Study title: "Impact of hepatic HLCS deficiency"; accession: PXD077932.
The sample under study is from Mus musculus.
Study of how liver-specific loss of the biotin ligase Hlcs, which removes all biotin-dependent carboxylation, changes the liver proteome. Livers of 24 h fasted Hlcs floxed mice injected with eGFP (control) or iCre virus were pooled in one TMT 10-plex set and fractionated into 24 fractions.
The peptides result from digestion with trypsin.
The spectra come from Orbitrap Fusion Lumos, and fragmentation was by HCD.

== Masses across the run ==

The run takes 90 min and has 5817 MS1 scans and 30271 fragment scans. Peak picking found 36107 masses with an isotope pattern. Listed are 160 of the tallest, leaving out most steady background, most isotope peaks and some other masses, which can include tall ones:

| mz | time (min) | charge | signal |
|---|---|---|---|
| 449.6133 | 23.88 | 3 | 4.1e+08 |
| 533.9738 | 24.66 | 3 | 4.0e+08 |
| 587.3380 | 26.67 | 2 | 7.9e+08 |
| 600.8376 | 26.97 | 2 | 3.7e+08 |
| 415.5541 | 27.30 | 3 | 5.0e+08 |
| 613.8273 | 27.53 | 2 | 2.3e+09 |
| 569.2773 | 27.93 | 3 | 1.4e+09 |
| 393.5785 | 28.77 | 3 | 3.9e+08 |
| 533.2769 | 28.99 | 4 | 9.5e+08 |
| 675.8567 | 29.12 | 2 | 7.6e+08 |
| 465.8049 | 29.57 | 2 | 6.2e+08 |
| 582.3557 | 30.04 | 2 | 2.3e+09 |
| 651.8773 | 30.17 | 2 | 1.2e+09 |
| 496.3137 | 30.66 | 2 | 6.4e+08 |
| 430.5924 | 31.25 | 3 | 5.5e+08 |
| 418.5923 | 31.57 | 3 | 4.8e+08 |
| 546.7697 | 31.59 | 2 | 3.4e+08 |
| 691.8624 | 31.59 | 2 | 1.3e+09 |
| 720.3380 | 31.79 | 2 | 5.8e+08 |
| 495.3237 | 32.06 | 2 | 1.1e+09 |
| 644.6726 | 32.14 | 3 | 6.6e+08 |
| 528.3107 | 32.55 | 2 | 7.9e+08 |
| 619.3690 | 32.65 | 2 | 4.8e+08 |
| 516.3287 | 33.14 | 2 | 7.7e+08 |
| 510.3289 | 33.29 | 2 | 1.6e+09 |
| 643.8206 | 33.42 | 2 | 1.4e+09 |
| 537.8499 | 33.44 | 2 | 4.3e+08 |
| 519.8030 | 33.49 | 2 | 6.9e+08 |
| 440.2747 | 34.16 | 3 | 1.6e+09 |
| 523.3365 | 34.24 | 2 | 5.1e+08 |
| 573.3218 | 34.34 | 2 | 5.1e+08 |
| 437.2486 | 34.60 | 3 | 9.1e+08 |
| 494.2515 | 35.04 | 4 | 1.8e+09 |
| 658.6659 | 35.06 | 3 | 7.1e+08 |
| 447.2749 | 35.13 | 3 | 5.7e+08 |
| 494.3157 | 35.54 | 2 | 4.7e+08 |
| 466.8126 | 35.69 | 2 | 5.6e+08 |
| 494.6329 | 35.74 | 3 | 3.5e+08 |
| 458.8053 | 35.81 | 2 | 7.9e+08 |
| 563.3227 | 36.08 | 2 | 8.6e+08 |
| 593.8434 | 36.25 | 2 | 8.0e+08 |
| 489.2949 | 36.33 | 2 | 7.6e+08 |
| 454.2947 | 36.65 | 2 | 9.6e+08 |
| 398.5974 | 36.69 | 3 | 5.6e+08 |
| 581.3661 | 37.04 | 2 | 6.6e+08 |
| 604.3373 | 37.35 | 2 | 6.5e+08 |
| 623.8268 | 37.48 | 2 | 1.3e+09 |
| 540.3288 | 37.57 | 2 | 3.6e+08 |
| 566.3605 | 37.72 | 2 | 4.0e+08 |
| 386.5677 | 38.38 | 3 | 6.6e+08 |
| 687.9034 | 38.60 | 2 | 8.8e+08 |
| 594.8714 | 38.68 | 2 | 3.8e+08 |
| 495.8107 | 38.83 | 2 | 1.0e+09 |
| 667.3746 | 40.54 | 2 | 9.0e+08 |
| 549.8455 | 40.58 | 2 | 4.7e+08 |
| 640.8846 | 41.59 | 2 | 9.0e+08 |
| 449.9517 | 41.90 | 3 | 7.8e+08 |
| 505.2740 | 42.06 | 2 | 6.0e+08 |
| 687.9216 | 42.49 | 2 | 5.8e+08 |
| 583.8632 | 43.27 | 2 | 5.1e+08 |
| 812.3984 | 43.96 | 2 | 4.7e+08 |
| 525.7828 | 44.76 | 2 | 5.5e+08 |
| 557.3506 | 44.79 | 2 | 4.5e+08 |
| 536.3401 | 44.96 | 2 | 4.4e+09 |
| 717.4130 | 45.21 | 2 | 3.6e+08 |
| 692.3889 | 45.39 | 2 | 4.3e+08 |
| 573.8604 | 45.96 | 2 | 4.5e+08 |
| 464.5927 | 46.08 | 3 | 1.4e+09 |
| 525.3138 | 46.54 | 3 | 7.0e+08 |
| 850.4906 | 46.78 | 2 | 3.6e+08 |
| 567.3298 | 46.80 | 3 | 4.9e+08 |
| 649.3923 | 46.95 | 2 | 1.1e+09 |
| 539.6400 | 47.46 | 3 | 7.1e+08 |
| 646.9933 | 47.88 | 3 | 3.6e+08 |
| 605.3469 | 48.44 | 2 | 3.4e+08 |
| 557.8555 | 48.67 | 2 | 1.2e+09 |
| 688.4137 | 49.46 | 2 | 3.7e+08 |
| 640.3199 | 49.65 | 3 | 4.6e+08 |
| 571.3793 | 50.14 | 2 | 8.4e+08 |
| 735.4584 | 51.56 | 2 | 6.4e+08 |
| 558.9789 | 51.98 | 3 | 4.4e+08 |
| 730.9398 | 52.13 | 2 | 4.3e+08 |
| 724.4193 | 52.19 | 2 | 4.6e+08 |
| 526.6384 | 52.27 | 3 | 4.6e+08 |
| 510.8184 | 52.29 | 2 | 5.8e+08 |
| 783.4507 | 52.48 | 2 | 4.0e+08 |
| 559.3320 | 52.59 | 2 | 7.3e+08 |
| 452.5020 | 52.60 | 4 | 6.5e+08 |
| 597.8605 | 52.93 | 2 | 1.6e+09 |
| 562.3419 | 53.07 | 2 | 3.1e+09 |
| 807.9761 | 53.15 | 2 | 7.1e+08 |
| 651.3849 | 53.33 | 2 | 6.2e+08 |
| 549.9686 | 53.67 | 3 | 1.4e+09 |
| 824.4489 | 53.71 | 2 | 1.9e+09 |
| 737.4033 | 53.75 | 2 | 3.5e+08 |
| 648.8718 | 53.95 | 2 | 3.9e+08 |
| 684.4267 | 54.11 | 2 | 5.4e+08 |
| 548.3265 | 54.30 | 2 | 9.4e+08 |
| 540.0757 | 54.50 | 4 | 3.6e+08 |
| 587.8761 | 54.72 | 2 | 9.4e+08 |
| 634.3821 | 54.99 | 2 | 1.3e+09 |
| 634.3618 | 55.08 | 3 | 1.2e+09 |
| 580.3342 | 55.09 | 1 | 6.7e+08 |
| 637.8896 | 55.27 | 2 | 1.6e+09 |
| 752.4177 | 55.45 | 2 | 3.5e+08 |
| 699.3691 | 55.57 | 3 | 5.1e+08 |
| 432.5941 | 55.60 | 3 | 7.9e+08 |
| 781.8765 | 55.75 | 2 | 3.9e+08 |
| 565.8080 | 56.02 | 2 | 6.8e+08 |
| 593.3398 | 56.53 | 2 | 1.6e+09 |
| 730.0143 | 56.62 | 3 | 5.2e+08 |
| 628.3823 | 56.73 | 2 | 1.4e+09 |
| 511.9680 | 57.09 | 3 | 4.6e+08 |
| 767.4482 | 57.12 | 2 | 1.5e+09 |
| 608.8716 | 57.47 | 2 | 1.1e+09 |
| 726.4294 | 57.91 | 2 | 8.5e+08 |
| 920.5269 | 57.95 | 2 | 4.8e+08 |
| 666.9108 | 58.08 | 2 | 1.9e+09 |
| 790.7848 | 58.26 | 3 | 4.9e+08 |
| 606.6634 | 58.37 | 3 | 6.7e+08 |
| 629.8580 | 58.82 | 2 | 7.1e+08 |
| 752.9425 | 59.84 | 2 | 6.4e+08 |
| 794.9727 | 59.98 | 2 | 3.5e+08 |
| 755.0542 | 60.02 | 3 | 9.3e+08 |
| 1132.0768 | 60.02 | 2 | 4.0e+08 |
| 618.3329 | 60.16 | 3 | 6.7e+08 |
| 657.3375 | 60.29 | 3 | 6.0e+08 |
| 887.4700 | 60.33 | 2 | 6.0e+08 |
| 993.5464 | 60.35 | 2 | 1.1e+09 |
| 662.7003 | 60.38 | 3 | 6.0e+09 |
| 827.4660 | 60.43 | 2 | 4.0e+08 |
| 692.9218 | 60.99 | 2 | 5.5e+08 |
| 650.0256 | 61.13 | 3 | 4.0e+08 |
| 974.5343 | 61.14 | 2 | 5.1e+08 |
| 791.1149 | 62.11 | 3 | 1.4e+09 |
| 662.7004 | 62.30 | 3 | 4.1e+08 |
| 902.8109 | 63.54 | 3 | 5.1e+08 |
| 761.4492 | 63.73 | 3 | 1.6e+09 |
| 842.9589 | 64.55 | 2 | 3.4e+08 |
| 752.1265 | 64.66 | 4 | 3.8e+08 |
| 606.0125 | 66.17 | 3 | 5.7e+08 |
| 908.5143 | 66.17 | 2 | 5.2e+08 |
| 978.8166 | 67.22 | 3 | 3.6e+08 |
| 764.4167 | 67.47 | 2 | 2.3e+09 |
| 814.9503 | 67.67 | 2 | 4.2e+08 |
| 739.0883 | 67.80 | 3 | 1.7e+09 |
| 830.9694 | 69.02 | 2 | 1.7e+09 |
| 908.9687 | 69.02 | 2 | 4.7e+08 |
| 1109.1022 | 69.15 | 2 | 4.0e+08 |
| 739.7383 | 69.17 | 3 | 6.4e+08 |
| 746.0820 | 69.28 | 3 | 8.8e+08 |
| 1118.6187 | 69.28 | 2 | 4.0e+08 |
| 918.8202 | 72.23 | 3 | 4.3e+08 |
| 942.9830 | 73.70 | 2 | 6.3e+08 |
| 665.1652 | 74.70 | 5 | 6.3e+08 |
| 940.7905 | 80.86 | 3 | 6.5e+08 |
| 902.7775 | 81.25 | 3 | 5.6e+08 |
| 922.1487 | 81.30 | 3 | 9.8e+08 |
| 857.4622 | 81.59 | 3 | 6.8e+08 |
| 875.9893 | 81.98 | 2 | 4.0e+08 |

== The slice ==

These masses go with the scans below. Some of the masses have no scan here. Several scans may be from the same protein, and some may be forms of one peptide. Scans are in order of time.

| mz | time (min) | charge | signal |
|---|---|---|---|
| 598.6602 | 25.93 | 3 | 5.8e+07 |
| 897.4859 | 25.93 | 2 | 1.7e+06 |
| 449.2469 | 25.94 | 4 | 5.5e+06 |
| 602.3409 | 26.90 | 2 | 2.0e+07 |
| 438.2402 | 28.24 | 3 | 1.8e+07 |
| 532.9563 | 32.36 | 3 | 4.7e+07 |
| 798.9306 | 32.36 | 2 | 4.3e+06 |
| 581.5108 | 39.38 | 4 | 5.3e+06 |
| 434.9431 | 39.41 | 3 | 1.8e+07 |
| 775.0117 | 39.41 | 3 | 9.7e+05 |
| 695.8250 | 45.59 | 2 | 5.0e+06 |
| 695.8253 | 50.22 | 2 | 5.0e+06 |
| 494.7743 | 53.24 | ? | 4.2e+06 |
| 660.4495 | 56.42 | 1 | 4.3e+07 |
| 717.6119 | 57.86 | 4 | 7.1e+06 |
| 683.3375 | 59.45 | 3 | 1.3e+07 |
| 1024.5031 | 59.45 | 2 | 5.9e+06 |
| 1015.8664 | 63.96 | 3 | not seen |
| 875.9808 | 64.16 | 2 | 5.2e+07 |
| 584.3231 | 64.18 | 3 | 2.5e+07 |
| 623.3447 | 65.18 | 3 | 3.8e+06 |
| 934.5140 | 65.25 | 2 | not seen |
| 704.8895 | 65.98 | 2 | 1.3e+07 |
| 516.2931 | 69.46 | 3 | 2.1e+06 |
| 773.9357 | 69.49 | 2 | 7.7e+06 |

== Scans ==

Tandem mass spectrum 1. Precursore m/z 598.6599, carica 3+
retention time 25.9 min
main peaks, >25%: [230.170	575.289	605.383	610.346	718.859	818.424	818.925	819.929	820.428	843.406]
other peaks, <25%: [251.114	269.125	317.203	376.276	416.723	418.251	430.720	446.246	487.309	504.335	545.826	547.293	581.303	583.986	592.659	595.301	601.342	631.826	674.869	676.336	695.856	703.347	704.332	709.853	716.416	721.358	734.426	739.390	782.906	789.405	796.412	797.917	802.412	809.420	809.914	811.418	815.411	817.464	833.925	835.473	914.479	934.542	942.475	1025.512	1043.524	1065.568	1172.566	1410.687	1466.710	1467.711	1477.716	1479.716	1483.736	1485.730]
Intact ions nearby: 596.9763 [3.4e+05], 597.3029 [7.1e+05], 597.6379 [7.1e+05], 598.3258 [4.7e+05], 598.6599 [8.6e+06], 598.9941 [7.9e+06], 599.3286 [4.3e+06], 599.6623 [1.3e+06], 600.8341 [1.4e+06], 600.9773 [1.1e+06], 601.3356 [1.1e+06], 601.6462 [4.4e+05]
Match: [TMT6plex]-SEEERVTETQK[TMT6plex] (prob. 99%)
Source protein: Radixin (Rdx, P26043)
Peak annotations: 610.346 [y8++], 605.383 [y3], 575.289 [b3], 230.170 [intact tag], 843.406 [b5-NH3], 835.473 [y5], 376.276 [y1], 704.332 [b4], 504.335 [y2], 734.426 [y4], 430.720 [b5++], 446.246 [b2], 592.659 [parent-H2O+++], 545.826 [y7++], 934.542 [y6], 595.301 [b8++], 942.475 [b6-NH3], 674.869 [y9++], 547.293 [a3], 709.853 [b10++], 739.390 [y10++], 487.309 [y2-NH3], 716.416 [y4-H2O], 317.203 [b1], 676.336 [a4], 1043.524 [b7-NH3], 418.251 [a2], 1172.566 [b8-NH3], 817.464 [y5-H2O], 601.342 [y8-H2O++]

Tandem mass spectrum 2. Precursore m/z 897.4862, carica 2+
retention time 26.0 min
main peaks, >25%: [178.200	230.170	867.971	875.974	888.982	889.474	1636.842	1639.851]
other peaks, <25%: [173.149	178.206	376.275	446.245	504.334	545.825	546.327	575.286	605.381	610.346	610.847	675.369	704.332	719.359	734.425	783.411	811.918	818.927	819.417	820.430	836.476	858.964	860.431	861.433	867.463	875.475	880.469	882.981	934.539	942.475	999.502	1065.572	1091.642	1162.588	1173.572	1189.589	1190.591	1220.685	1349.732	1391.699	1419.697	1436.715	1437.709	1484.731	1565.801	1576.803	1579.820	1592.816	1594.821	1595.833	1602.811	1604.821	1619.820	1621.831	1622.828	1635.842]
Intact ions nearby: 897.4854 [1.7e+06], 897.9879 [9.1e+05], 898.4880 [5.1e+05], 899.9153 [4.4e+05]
The same neutral mass as scan 1, in a different charge state and at about the same time. Shared peaks include that scan's b4, y1, y2, y3, y4, y6, y7++ and y8++.
Match: [TMT6plex]-SEEERVTETQK[TMT6plex] (prob. 99%)
Source protein: Radixin (Rdx, P26043)
Peak annotations: 230.170 [intact tag], 605.381 [y3], 376.275 [y1], 934.539 [y6], 610.346 [y8++], 504.334 [y2], 1189.589 [b8], 704.332 [b4], 446.245 [b2], 545.825 [y7++], 734.425 [y4], 575.286 [b3], 942.475 [b6-NH3], 860.431 [b5]

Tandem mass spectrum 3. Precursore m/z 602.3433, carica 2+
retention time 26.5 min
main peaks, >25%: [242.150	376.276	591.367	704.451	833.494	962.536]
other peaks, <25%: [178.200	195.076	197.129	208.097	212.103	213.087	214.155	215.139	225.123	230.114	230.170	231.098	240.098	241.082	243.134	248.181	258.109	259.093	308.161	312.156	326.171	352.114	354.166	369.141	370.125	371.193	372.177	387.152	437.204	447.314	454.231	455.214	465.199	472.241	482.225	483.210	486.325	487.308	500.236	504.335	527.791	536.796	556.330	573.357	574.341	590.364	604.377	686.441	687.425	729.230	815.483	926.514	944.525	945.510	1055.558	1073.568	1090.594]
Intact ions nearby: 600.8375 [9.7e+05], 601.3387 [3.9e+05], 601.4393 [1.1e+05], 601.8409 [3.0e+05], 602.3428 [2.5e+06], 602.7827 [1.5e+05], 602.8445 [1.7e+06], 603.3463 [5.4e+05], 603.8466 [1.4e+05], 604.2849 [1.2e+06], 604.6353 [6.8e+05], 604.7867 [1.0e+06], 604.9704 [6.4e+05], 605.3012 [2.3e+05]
Match: QIEEQTVK[TMT6plex] (prob. 90%); alternatively IQEEQTVK[TMT6plex] (prob. 10%)
These differ by one swap of neighbours.
Source protein: Radixin (Rdx, P26043)
Peak annotations (best match): 962.536 [y6], 704.451 [y4], 376.276 [y1], 242.150 [b2], 833.494 [y5], 230.170 [intact tag], 371.193 [b3], 225.123 [b2-NH3], 944.525 [y6-H2O], 258.109 [internal EQ], 387.152 [internal EEQ], 241.082 [internal EE-H2O], 259.093 [internal EE], 500.236 [b4], 815.483 [y5-H2O], 369.141 [internal EEQ-H2O], 354.166 [b3-NH3], 240.098 [internal EQ-H2O], 482.225 [b4-H2O], 483.210 [b4-NH3], 230.114 [internal QT], 372.177 [internal IEE], 945.510 [y6-NH3], 243.134 [internal IE], 214.155 [a2], 215.139 [internal IE-CO], 231.098 [internal EE-CO], 472.241 [a4], 686.441 [y4-H2O], 687.425 [y4-NH3], 212.103 [internal QT-H2O]

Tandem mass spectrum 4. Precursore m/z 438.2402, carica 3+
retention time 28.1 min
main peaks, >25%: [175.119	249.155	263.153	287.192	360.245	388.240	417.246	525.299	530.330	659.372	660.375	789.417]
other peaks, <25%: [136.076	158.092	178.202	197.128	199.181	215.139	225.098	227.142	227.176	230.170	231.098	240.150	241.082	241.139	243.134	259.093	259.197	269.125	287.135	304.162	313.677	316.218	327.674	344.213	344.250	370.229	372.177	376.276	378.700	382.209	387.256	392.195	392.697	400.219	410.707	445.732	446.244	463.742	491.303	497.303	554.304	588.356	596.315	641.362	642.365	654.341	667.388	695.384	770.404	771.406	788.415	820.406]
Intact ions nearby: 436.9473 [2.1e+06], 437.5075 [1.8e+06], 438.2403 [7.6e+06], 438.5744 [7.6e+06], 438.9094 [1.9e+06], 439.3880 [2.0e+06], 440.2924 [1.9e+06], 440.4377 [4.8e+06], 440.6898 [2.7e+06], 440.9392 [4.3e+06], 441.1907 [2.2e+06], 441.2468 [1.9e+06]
Match: [TMT6plex]-GTHEELLER (prob. 99%)
Source protein: Bile salt export pump (Abcb11, Q9QY30)
Peak annotations: 388.240 [b2], 175.119 [y1], 360.245 [a2], 525.299 [b3], 530.330 [y4], 287.192 [b1], 263.153 [b3++], 659.372 [y5], 417.246 [y3], 327.674 [b4++], 370.229 [b2-H2O], 497.303 [a3], 243.134 [internal EL], 230.170 [intact tag], 287.135 [y2-NH3], 304.162 [y2], 215.139 [internal EL-CO], 788.415 [y6], 392.195 [b5++], 259.093 [internal EE], 400.219 [y3-NH3], 641.362 [y5-H2O], 158.092 [y1-NH3], 199.181 [internal LL-CO], 372.177 [internal EEL], 231.098 [internal EE-CO], 770.404 [y6-H2O], 259.197 [a1], 241.082 [internal EE-H2O], 654.341 [b4], 227.176 [internal LL]

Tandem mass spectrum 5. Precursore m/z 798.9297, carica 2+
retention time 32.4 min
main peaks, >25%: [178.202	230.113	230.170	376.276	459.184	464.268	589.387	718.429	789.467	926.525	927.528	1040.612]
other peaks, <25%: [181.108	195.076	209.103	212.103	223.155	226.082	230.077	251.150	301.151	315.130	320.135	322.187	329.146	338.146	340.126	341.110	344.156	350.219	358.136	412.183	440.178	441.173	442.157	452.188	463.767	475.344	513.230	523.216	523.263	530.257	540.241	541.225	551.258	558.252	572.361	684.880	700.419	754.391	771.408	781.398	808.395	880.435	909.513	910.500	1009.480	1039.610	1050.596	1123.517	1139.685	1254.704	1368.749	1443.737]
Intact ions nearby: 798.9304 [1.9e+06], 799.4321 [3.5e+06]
Match: TQNDVLHAENVK[TMT6plex] (prob. 99%)
Source protein: Radixin (Rdx, P26043)
Peak annotations: 789.467 [y5], 376.276 [y1], 926.525 [y6], 718.429 [y4], 230.113 [b2], 459.184 [b4], 589.387 [y3], 230.170 [intact tag], 329.146 [internal NDV], 1039.610 [y7], 463.767 [y6++], 475.344 [y2], 209.103 [internal HA], 442.157 [b4-NH3], 230.077 [internal ND], 251.150 [internal LH], 558.252 [b5], 441.173 [b4-H2O], 358.136 [internal QND], 808.395 [b7], 530.257 [a5], 320.135 [internal HAE-H2O], 700.419 [y4-H2O], 541.225 [b5-NH3], 322.187 [internal LHA], 452.188 [internal HAEN], 572.361 [y3-NH3], 344.156 [b3], 540.241 [b5-H2O], 315.130 [internal AEN], 350.219 [internal VLH], 181.108 [internal HA-CO], 212.103 [b2-H2O], 223.155 [internal LH-CO], 338.146 [internal HAE]

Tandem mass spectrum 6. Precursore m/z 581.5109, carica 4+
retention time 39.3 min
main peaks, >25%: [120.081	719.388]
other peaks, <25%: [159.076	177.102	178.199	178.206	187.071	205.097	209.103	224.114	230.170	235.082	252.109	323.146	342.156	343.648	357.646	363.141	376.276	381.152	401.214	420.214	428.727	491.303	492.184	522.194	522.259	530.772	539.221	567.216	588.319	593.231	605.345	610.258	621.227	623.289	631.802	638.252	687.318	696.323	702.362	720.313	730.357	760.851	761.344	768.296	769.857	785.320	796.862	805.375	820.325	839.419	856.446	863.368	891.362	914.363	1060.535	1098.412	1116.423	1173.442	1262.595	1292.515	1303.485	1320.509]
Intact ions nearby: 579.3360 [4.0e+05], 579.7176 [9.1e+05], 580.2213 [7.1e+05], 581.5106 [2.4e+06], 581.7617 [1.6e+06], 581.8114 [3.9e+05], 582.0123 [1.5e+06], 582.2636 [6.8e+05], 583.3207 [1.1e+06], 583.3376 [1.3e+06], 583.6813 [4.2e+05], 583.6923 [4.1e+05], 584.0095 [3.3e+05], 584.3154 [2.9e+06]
Match: FGEENHAFESDGFHNNDK[TMT6plex] (prob. 99%)
Source protein: Bile salt export pump (Abcb11, Q9QY30)
Peak annotations: 120.081 [F immonium], 719.388 [y4], 376.276 [y1], 605.345 [y3], 428.727 [y5++], 230.170 [intact tag], 856.446 [y5], 805.375 [y12++], 769.857 [y11++], 491.303 [y2], 702.362 [y4-NH3], 252.109 [internal NH], 177.102 [a2], 205.097 [b2], 530.772 [y7++], 631.802 [y9++], 420.214 [y5-NH3++], 1320.509 [b12], 785.320 [b7], 209.103 [internal HA], 187.071 [internal GE], 696.323 [y10++], 761.344 [y11-NH3++], 522.259 [y7-NH3++], 796.862 [y12-NH3++], 1292.515 [a12], 687.318 [y10-H2O++], 839.419 [y5-NH3], 1060.535 [y7], 159.076 [internal GE-CO], 588.319 [y3-NH3], 623.289 [y9-NH3++], 1303.485 [b12-NH3], 760.851 [y11-H2O++], 342.156 [internal GFH], 357.646 [b6++], 381.152 [internal ENH], 323.146 [internal NHA], 224.114 [internal NH-CO], 1262.595 [y9], 363.141 [internal ENH-H2O], 768.296 [b7-NH3]

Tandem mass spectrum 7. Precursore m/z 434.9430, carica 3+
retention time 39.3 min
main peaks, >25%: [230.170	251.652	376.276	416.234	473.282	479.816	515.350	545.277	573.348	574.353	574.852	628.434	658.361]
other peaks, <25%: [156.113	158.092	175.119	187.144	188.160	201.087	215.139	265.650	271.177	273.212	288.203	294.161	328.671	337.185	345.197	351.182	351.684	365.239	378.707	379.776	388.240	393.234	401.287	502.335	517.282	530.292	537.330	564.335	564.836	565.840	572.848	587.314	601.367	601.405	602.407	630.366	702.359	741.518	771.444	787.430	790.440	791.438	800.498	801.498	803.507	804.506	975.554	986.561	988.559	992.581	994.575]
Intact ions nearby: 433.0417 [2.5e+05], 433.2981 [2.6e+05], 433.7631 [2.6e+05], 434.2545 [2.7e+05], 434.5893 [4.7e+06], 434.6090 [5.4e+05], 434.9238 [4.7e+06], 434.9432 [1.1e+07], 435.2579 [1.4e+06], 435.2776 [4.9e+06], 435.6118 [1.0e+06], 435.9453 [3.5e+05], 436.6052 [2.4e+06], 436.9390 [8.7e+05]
Match: [TMT6plex]-DAEILRK[TMT6plex] (prob. 99%)
Source protein: Annexin A7 (Anxa7, Q07076)
Peak annotations: 545.277 [b3], 230.170 [intact tag], 658.361 [b4], 376.276 [y1], 479.816 [y6++], 628.434 [y3-NH3], 416.234 [b2], 515.350 [y2-NH3], 517.282 [a3], 345.197 [b1], 379.776 [y4++], 630.366 [a4], 388.240 [a2], 741.518 [y4-NH3], 771.444 [b5]
Probably mixed in: [TMT6plex]-YHGNVTLLR, charge 3, m/z 434.59; its peaks: 175.119 [y1], 288.203 [y2], 401.287 [y3], 502.335 [y4], 530.292 [b2], 587.314 [b3], 601.405 [y5]

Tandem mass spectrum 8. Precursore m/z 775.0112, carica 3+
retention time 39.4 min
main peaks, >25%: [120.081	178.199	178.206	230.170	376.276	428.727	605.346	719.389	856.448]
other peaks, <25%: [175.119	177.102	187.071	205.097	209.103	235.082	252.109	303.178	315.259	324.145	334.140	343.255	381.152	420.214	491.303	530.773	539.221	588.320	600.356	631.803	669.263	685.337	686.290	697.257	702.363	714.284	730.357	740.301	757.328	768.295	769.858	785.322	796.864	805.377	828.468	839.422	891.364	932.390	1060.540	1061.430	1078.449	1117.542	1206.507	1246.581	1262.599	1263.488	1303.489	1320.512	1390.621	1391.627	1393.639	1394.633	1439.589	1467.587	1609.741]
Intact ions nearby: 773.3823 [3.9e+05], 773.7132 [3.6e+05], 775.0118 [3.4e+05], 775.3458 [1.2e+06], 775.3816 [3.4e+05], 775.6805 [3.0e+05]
The same neutral mass as scan 6, at another charge and at about the same time. The peaks in common include scan 6's y5, y5++, y7, y7++, y9, y9++, y11++ and y12++.
Match: FGEENHAFESDGFHNNDK[TMT6plex] (prob. 99%)
Source protein: Bile salt export pump (Abcb11, Q9QY30)
Peak annotations: 719.389 [y4], 376.276 [y1], 230.170 [intact tag], 605.346 [y3], 120.081 [F immonium], 428.727 [y5++], 856.448 [y5], 1391.627 [y10], 491.303 [y2], 252.109 [internal NH], 702.363 [y4-NH3], 686.290 [a6], 785.322 [b7], 205.097 [b2], 769.858 [y11++], 714.284 [b6], 757.328 [a7], 1439.589 [a13], 1320.512 [b12], 530.773 [y7++], 1060.540 [y7], 303.178 [y3++], 209.103 [internal HA], 334.140 [b3], 932.390 [b8], 420.214 [y5-NH3++], 1061.430 [b9], 768.295 [b7-NH3], 588.320 [y3-NH3], 631.803 [y9++], 805.377 [y12++], 1467.587 [b13], 1263.488 [b11], 187.071 [internal GE], 839.422 [y5-NH3], 1303.489 [b12-NH3], 796.864 [y12-NH3++], 697.257 [b6-NH3], 381.152 [internal ENH], 1609.741 [y12], 1262.599 [y9], 177.102 [a2]

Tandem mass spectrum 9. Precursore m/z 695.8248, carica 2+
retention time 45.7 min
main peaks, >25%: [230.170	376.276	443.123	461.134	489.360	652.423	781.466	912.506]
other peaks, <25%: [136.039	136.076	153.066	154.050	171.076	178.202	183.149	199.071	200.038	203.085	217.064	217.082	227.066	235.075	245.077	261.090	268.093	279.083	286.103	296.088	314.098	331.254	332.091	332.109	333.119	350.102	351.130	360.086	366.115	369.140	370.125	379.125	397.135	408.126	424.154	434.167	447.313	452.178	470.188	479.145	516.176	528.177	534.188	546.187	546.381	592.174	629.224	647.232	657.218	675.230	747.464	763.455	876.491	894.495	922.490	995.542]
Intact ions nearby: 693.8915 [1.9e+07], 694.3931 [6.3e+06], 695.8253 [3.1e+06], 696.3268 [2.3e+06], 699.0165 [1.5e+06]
Match: EDSM[Oxidation]MEYLK[TMT6plex] (prob. 99%)
Source protein: Radixin (Rdx, P26043)
Peak annotations: 652.423 [y3], 376.276 [y1], 489.360 [y2], 781.466 [y4], 912.506 [y5], 230.170 [intact tag], 461.134 [b4-H2O], 763.455 [y4-H2O], 314.098 [b3-H2O], 235.075 [internal SM[Oxidation]], 332.109 [b3], 227.066 [b2-H2O], 261.090 [internal ME], 245.077 [b2], 408.126 [internal M[Oxidation]ME], 479.145 [b4], 350.102 [internal DSM[Oxidation]], 675.230 [b6-CH4SO], 217.064 [internal SM[Oxidation]-H2O], 332.091 [internal DSM[Oxidation]-H2O], 136.076 [Y immonium], 366.115 [internal SM[Oxidation]M], 279.083 [internal M[Oxidation]M], 995.542 [y6-CH4SO], 592.174 [b5-H2O], 217.082 [a2], 424.154 [internal MEY], 894.495 [y5-H2O], 546.187 [b5-CH4SO]

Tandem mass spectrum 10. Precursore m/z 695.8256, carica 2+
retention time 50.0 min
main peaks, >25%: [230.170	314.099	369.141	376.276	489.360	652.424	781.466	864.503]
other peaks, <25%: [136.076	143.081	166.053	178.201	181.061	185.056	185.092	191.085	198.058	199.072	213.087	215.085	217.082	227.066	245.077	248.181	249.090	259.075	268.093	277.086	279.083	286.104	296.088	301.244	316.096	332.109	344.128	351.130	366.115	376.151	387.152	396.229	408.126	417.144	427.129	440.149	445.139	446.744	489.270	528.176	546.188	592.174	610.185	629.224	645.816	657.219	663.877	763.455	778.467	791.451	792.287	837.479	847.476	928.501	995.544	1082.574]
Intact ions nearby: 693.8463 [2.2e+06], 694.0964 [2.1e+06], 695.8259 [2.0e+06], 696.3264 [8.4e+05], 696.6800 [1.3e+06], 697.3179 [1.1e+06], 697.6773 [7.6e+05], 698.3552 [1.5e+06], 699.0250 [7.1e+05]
The same precursor as scan 9, but 4 min later. A modification may sit on another residue here, which would move the fragments between the two sites. Recurring here: scan 9's b2, b3, y1, y2, y3 and y4.
Match: EDSMM[Oxidation]EYLK[TMT6plex] (prob. 99%)
Source protein: Radixin (Rdx, P26043)
Peak annotations: 376.276 [y1], 489.360 [y2], 652.424 [y3], 781.466 [y4], 864.503 [y5-CH4SO], 230.170 [intact tag], 314.099 [b3-H2O], 332.109 [b3], 763.455 [y4-H2O], 277.086 [internal M[Oxidation]E], 445.139 [b4-H2O], 245.077 [b2], 928.501 [y5], 227.066 [b2-H2O], 259.075 [internal M[Oxidation]E-H2O], 440.149 [internal M[Oxidation]EY], 592.174 [b5-H2O], 995.544 [y6-CH4SO], 136.076 [Y immonium], 279.083 [internal MM[Oxidation]], 408.126 [internal MM[Oxidation]E], 249.090 [internal M[Oxidation]E-CO], 366.115 [internal SMM[Oxidation]], 1082.574 [y7-CH4SO], 546.188 [b5-CH4SO], 217.082 [a2], 610.185 [b5]

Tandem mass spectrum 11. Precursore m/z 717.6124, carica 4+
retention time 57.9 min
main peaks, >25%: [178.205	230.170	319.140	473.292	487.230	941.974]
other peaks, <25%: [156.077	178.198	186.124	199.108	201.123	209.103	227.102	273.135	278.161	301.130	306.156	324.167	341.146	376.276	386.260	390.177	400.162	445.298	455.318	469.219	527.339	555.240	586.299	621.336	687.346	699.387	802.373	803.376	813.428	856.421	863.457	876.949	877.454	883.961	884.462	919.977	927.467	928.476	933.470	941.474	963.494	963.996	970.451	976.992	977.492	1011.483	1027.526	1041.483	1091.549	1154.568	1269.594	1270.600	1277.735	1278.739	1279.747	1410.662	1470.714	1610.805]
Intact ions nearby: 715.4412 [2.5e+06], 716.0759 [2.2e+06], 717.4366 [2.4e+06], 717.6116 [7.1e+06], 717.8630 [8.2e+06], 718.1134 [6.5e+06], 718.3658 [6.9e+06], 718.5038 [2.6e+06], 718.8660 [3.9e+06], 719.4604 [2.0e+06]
Match: DK[TMT6plex]PENVDITREPEEALDTVPAHY (prob. 99%)
Source protein: 6-phosphofructo-2-kinase/fructose-2,6-bisphosphatase 1 (Pfkfb1, P70266)
Peak annotations: 473.292 [b2], 487.230 [y4], 319.140 [y2], 230.170 [intact tag], 306.156 [internal PAH], 341.146 [internal PEN], 699.387 [b4], 445.298 [a2], 813.428 [b5], 941.474 [b14++], 301.130 [y2-H2O], 390.177 [y3], 687.346 [y6], 802.373 [y7], 1027.526 [b7], 469.219 [y4-H2O], 976.992 [b15++], 586.299 [y5], 876.949 [b13++], 555.240 [internal PENVD], 621.336 [b9++]

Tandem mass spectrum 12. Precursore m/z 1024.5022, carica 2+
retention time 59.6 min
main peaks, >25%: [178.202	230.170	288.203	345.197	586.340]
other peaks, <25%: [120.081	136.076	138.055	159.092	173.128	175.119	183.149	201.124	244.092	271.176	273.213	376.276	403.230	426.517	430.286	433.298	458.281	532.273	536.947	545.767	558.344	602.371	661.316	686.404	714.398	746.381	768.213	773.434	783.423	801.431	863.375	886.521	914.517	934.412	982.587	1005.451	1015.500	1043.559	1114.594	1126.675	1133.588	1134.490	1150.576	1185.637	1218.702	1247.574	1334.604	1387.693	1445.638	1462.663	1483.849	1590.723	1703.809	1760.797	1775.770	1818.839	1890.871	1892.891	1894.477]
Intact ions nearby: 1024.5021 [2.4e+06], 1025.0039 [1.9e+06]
Match: [TMT6plex]-DLQQSIEAASDEEDLR (prob. 99%)
Source protein: Protein kinase C and casein kinase II substrate protein 3 (Pacsin3, Q99JB8)
Peak annotations: 288.203 [y2], 230.170 [intact tag], 345.197 [b1], 586.340 [b3], 661.316 [y5], 175.119 [y1], 1043.559 [b7], 801.431 [b5], 1005.451 [y9], 714.398 [b4], 1334.604 [y12], 914.517 [b6], 1134.490 [y10], 1760.797 [b14], 458.281 [b2], 1114.594 [b8], 1703.809 [y15], 430.286 [a2], 1462.663 [y13], 1387.693 [b11], 558.344 [a3], 1015.500 [parent-H2O++], 934.412 [y8], 783.423 [b5-H2O], 403.230 [y3], 686.404 [a4], 1247.574 [y11], 271.176 [y2-NH3], 1445.638 [y13-NH3], 532.273 [y4], 863.375 [y7], 1185.637 [b9], 1590.723 [y14], 886.521 [a6], 173.128 [internal SI-CO], 201.124 [internal SI], 773.434 [a5]

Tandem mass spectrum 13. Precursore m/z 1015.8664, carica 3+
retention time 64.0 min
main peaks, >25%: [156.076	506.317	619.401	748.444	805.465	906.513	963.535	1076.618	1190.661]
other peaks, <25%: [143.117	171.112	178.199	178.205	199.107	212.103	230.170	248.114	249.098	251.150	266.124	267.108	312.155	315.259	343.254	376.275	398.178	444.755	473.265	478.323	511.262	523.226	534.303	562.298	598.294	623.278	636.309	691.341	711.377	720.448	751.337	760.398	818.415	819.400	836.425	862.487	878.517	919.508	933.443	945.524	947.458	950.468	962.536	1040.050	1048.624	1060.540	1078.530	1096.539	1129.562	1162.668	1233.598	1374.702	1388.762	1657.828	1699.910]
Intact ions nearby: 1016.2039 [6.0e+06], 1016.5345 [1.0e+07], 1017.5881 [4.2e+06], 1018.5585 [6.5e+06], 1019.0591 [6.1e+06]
Match: [TMT6plex]-LYLEGTGINPTPVDLHEQQLSLNQH (prob. 99%)
Source protein: NAD kinase 2, mitochondrial (Nadk2, Q8C5H8)
Peak annotations: 963.535 [b7], 1190.661 [b9], 748.444 [b4], 1076.618 [b8], 506.317 [b2], 619.401 [b3], 156.076 [y1], 906.513 [b6], 805.465 [b5], 312.155 [internal PVD], 230.170 [intact tag], 343.254 [b1], 1048.624 [a8], 945.524 [b7-H2O], 267.108 [y2-NH3], 1388.762 [b11], 691.341 [internal PVDLHE], 171.112 [internal GI], 1657.828 [y14], 878.517 [a6], 315.259 [a1], 950.468 [y8-NH3], 1162.668 [a9], 562.298 [internal PVDLH], 720.448 [a4], 398.178 [y3], 1096.539 [y9], 1233.598 [y10], 598.294 [y5], 478.323 [a2], 1699.910 [b14], 711.377 [y6], 1078.530 [y9-H2O], 523.226 [internal HEQQ], 251.150 [internal LH], 212.103 [internal NP], 266.124 [y2-H2O], 143.117 [internal GI-CO], 199.107 [internal PT], 1040.050 [b17++], 511.262 [y4]

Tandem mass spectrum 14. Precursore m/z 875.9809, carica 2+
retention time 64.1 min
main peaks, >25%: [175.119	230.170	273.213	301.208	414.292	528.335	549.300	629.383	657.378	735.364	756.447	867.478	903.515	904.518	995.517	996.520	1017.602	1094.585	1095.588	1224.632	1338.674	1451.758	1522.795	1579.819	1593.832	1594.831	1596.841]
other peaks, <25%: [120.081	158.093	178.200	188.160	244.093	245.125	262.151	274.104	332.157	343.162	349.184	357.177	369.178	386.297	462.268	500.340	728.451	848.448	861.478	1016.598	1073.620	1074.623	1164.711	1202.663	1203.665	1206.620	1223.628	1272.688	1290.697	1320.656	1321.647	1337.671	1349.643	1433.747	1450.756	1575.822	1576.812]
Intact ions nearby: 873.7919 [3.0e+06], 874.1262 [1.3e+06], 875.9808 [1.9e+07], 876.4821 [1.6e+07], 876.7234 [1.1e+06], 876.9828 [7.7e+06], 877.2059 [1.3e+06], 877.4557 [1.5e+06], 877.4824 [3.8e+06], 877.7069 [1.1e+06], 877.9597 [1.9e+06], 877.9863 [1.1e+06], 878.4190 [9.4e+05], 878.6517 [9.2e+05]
Match: [TMT6plex]-ALNEVFIGESLSSR (prob. 99%)
Source protein: NAD kinase 2, mitochondrial (Nadk2, Q8C5H8)
Peak annotations: 230.170 [intact tag], 657.378 [b4], 301.208 [b1], 756.447 [b5], 903.515 [b6], 549.300 [y5], 273.213 [a1], 175.119 [y1], 414.292 [b2], 528.335 [b3], 629.383 [a4], 995.517 [y9], 735.364 [y7], 1094.585 [y10], 848.448 [y8], 1337.671 [y12], 1016.598 [b7], 120.081 [F immonium], 386.297 [a2], 332.157 [y3-NH3], 728.451 [a5], 1223.628 [y11], 158.093 [y1-NH3], 245.125 [y2-NH3], 1320.656 [y12-NH3], 274.104 [internal GES], 349.184 [y3], 1450.756 [y13], 500.340 [a3], 343.162 [internal NEV], 462.268 [y4], 262.151 [y2], 357.177 [internal LNE], 1073.620 [b8], 244.093 [internal NE], 1202.663 [b9]

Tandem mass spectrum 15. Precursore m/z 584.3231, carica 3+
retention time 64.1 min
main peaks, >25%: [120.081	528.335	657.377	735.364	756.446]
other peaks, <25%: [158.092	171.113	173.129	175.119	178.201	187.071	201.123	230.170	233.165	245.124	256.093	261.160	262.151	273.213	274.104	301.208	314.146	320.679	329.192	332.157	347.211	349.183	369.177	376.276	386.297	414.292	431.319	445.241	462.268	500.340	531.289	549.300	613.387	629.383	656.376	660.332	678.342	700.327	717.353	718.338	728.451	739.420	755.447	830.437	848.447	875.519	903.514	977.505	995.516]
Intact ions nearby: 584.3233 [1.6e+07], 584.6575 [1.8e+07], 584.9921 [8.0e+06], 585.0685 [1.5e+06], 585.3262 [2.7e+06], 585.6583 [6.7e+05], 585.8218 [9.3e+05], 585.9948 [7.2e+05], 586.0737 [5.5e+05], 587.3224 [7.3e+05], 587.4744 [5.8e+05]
Same neutral mass as scan 14, at another charge and at about the same time. Recurring here: scan 14's y1, y2, y3, y4, y5, y7, y8 and y9.
Match: [TMT6plex]-ALNEVFIGESLSSR (prob. 99%)
Source protein: NAD kinase 2, mitochondrial (Nadk2, Q8C5H8)
Peak annotations: 657.377 [b4], 735.364 [y7], 756.446 [b5], 120.081 [F immonium], 528.335 [b3], 903.514 [b6], 995.516 [y9], 848.447 [y8], 629.383 [a4], 549.300 [y5], 728.451 [a5], 414.292 [b2], 678.342 [y6], 301.208 [b1], 233.165 [internal FI-CO], 717.353 [y7-H2O], 875.519 [a6], 175.119 [y1], 349.183 [y3], 462.268 [y4], 332.157 [y3-NH3], 274.104 [internal GES], 158.092 [y1-NH3], 230.170 [intact tag], 500.340 [a3], 245.124 [y2-NH3], 262.151 [y2], 718.338 [y7-NH3], 187.071 [internal GE], 256.093 [internal GES-H2O], 977.505 [y9-H2O], 660.332 [y6-H2O], 273.213 [a1], 830.437 [y8-H2O], 386.297 [a2], 201.123 [internal SL], 261.160 [internal FI], 173.129 [internal SL-CO], 445.241 [y4-NH3], 531.289 [y5-H2O], 171.113 [internal IG], 739.420 [b5-NH3]

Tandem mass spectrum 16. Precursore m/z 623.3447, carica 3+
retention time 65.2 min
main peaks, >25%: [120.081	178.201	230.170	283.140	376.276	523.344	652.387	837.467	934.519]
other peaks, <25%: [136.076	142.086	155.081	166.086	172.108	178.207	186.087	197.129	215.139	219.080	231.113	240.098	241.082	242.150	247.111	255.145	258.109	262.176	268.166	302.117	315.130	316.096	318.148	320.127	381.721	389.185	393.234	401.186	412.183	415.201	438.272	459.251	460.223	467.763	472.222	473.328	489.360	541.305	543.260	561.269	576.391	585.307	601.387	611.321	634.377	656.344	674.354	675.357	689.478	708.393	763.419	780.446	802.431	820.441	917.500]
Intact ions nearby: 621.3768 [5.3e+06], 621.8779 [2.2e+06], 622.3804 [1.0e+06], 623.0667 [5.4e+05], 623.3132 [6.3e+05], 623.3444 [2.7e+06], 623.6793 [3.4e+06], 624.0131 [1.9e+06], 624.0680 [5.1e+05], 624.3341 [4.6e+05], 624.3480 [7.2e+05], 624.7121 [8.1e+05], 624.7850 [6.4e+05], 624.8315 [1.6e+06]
Match: AAVM[Oxidation]ATLLFPGQEFK[TMT6plex] (prob. 99%)
Source protein: Methylthioribulose-1-phosphate dehydratase (Apip, Q9WVQ5)
Peak annotations: 523.344 [y2], 376.276 [y1], 120.081 [F immonium], 652.387 [y3], 837.467 [y5], 283.140 [internal PGQ], 230.170 [intact tag], 934.519 [parent++], 820.441 [y5-NH3], 656.344 [b7-H2O], 302.117 [internal M[Oxidation]AT-H2O], 155.081 [internal PG], 780.446 [y4], 219.080 [internal M[Oxidation]A], 412.183 [internal PGQE], 763.419 [y4-NH3], 543.260 [b6-H2O], 634.377 [y3-H2O], 318.148 [internal AVM[Oxidation]], 381.721 [y4-H2O++], 467.763 [y6++], 389.185 [b4], 242.150 [b3], 459.251 [y6-NH3++], 197.129 [internal TL-H2O], 186.087 [internal GQ], 258.109 [internal QE], 247.111 [internal VM[Oxidation]], 561.269 [b6], 674.354 [b7], 460.223 [b5], 320.127 [internal M[Oxidation]AT], 215.139 [internal TL], 917.500 [y6-NH3], 315.130 [internal GQE], 262.176 [y2++], 240.098 [internal QE-H2O]

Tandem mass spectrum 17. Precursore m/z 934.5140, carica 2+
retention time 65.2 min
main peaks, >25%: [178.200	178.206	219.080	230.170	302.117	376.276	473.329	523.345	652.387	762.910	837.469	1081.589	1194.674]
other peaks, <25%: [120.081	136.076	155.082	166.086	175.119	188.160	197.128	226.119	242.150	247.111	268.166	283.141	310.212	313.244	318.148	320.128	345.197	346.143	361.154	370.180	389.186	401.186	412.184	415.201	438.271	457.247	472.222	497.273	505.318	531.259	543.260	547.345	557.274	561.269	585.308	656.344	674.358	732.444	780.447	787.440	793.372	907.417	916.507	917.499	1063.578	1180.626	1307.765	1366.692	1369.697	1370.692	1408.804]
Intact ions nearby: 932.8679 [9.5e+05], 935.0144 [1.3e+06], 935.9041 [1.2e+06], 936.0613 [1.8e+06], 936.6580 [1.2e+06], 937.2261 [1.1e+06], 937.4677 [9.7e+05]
Same neutral mass as scan 16, in a different charge state and at about the same time. Recurring here: that scan's b4, b6, b7, y1, y2, y3, y4 and y5.
Match: AAVM[Oxidation]ATLLFPGQEFK[TMT6plex] (prob. 99%)
Source protein: Methylthioribulose-1-phosphate dehydratase (Apip, Q9WVQ5)
Peak annotations: 230.170 [intact tag], 376.276 [y1], 1081.589 [y7], 523.345 [y2], 1194.674 [y8], 302.117 [internal M[Oxidation]AT-H2O], 652.387 [y3], 837.469 [y5], 242.150 [b3], 120.081 [F immonium], 318.148 [internal AVM[Oxidation]], 389.186 [b4], 283.141 [internal PGQ], 656.344 [b7-H2O], 543.260 [b6-H2O], 674.358 [b7], 320.128 [internal M[Oxidation]AT], 780.447 [y4], 1063.578 [y7-H2O], 1408.804 [y10], 561.269 [b6], 412.184 [internal PGQE], 497.273 [b6-CH4SO], 1307.765 [y9], 917.499 [y6-NH3], 787.440 [b8]

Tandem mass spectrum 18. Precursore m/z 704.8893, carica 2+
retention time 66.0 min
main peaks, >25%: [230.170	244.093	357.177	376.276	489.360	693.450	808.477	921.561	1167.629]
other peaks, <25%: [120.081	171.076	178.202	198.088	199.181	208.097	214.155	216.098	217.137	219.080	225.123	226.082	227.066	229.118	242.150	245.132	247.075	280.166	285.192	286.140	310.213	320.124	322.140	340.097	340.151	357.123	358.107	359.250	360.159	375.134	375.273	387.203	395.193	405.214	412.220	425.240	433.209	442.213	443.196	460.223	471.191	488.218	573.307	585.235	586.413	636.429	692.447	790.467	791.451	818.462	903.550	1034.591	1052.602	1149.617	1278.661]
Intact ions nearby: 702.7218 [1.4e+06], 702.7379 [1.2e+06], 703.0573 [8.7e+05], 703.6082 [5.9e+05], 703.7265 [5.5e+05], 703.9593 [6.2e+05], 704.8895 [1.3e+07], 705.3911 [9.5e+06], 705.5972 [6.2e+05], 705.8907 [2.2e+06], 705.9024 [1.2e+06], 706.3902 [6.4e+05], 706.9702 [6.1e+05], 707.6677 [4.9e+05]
Match: LQDMLDGFIK[TMT6plex] (prob. 99%)
Source protein: Eukaryotic translation initiation factor 5 (Eif5, P59325)
Peak annotations: 693.450 [y4], 808.477 [y5], 376.276 [y1], 357.177 [b3], 489.360 [y2], 921.561 [y6], 244.093 [internal QD], 1167.629 [y8], 230.170 [intact tag], 242.150 [b2], 636.429 [y3], 1052.602 [y7], 340.151 [b3-NH3], 375.134 [internal QDM], 225.123 [b2-NH3], 247.075 [internal DM], 219.080 [internal DM-CO], 360.159 [internal DML], 120.081 [F immonium], 790.467 [y5-H2O], 320.124 [internal DGF], 488.218 [b4], 471.191 [b4-NH3], 286.140 [internal LDG], 217.137 [internal ML-CO], 903.550 [y6-H2O], 460.223 [a4], 1149.617 [y8-H2O], 1278.661 [y9-NH3], 245.132 [internal ML], 433.209 [internal LDGF], 229.118 [internal LD], 216.098 [internal QD-CO], 214.155 [a2], 359.250 [y1-NH3], 1034.591 [y7-H2O], 791.451 [y5-NH3]

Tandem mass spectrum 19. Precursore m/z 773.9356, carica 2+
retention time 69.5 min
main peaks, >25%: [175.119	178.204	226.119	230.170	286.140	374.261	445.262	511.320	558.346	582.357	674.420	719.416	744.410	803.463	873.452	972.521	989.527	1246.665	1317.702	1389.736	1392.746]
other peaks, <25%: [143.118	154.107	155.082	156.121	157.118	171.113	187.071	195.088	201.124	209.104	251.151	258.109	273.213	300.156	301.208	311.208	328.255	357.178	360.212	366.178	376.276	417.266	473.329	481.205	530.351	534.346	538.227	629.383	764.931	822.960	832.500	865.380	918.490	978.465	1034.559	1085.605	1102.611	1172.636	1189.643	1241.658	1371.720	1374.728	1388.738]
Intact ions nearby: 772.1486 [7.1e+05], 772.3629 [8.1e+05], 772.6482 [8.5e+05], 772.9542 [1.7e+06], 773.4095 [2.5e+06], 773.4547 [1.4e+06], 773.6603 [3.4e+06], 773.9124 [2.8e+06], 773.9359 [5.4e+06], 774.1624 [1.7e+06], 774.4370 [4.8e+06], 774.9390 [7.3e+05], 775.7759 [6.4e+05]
Match: [TMT6plex]-AGSIADEVLSSIR (prob. 99%)
Source protein: Bile salt export pump (Abcb11, Q9QY30)
Peak annotations: 873.452 [b7], 744.410 [b6], 803.463 [y7], 230.170 [intact tag], 972.521 [b8], 1246.665 [y12], 175.119 [y1], 989.527 [y9], 445.262 [b3], 558.346 [b4], 674.420 [y6], 764.931 [parent-H2O++], 629.383 [b5], 301.208 [b1], 1085.605 [b9], 273.213 [a1], 187.071 [internal AD], 918.490 [y8], 1189.643 [y11], 1102.611 [y10], 530.351 [a4], 300.156 [internal IAD], 417.266 [a3], 201.124 [internal SI], 1241.658 [b11-H2O], 1172.636 [b10]

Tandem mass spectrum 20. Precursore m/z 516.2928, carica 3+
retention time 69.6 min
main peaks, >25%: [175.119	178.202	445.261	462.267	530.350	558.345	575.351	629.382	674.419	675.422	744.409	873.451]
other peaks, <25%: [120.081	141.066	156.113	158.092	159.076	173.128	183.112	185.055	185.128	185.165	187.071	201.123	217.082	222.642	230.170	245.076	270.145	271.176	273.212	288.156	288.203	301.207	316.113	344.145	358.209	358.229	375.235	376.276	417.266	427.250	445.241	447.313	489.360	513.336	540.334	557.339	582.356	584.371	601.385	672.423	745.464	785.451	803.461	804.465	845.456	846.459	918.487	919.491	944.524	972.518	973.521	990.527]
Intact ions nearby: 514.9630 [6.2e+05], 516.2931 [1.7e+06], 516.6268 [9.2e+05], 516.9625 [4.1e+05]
Same neutral mass as scan 19, in a different charge state and at about the same time. The peaks in common include that scan's b5, b6, b7, b8, y1, y6, y7 and y8.
Match: [TMT6plex]-AGSIADEVLSSIR (prob. 99%)
Source protein: Bile salt export pump (Abcb11, Q9QY30)
Peak annotations: 575.351 [y5], 744.409 [b6], 445.261 [b3], 462.267 [y4], 558.345 [b4], 873.451 [b7], 629.382 [b5], 530.350 [a4], 175.119 [y1], 674.419 [y6], 245.076 [internal DE], 230.170 [intact tag], 375.235 [y3], 417.266 [a3], 845.456 [a7], 187.071 [internal AD], 918.487 [y8], 270.145 [internal LSS-H2O], 427.250 [b3-H2O], 358.229 [b2], 271.176 [y2-NH3], 803.461 [y7], 173.128 [internal SI-CO], 201.123 [internal SI], 301.207 [b1], 217.082 [internal DE-CO], 540.334 [b4-H2O], 557.339 [y5-H2O], 158.092 [y1-NH3], 183.112 [internal SI-H2O], 316.113 [internal ADE], 358.209 [y3-NH3], 445.241 [y4-NH3], 972.518 [b8], 288.203 [y2], 785.451 [y7-H2O], 159.076 [internal AD-CO], 273.212 [a1], 344.145 [internal DEV], 288.156 [internal LSS], 601.385 [a5], 944.524 [a8], 185.128 [internal IA]

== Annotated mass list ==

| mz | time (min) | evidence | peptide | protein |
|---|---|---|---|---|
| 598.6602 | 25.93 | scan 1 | [TMT6plex]-SEEERVTETQK[TMT6plex] | Rdx |
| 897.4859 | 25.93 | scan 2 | [TMT6plex]-SEEERVTETQK[TMT6plex] | Rdx |
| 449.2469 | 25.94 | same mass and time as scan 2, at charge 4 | [TMT6plex]-SEEERVTETQK[TMT6plex] | Rdx |
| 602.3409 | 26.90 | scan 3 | QIEEQTVK[TMT6plex] | Rdx |
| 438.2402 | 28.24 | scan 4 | [TMT6plex]-GTHEELLER | Abcb11 |
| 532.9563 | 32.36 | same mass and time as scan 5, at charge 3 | TQNDVLHAENVK[TMT6plex] | Rdx |
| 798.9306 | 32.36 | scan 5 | TQNDVLHAENVK[TMT6plex] | Rdx |
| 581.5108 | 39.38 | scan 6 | FGEENHAFESDGFHNNDK[TMT6plex] | Abcb11 |
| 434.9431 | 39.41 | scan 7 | [TMT6plex]-DAEILRK[TMT6plex] | Anxa7 |
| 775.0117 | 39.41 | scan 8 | FGEENHAFESDGFHNNDK[TMT6plex] | Abcb11 |
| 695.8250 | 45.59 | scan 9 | EDSM[Oxidation]MEYLK[TMT6plex] | Rdx |
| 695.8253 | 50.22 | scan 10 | EDSMM[Oxidation]EYLK[TMT6plex] | Rdx |
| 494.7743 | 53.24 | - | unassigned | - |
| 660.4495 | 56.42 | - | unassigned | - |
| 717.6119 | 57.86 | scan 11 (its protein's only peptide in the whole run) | DK[TMT6plex]PENVDITREPEEALDTVPAHY | Pfkfb1 (rests on one peptide) |
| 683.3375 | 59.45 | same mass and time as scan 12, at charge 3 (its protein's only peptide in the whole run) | [TMT6plex]-DLQQSIEAASDEEDLR | Pacsin3 (rests on one peptide) |
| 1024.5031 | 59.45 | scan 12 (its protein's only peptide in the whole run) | [TMT6plex]-DLQQSIEAASDEEDLR | Pacsin3 (rests on one peptide) |
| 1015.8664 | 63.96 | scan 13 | [TMT6plex]-LYLEGTGINPTPVDLHEQQLSLNQH | Nadk2 |
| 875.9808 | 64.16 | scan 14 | [TMT6plex]-ALNEVFIGESLSSR | Nadk2 |
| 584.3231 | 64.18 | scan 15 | [TMT6plex]-ALNEVFIGESLSSR | Nadk2 |
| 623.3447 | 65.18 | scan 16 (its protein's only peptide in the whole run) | AAVM[Oxidation]ATLLFPGQEFK[TMT6plex] | Apip (rests on one peptide) |
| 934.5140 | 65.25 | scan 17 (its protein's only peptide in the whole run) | AAVM[Oxidation]ATLLFPGQEFK[TMT6plex] | Apip (rests on one peptide) |
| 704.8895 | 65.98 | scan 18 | LQDMLDGFIK[TMT6plex] | Eif5 |
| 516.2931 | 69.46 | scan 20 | [TMT6plex]-AGSIADEVLSSIR | Abcb11 |
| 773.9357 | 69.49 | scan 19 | [TMT6plex]-AGSIADEVLSSIR | Abcb11 |

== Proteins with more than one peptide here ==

- Scans 1, 2, 3, 5, 9 and 10: 4 peptides of Radixin (Rdx, P26043). These scans cover residues 185-193, 353-360, 510-520 and 545-556 of its 583 residues.
- Scans 4, 6, 8, 19 and 20: 3 peptides of Bile salt export pump (Abcb11, Q9QY30). These scans cover residues 13-30, 277-289 and 638-646 of its 1321 residues.
- Scans 13, 14 and 15: 2 peptides of NAD kinase 2, mitochondrial (Nadk2, Q8C5H8). These scans cover residues 212-236 and 262-275 of its 452 residues.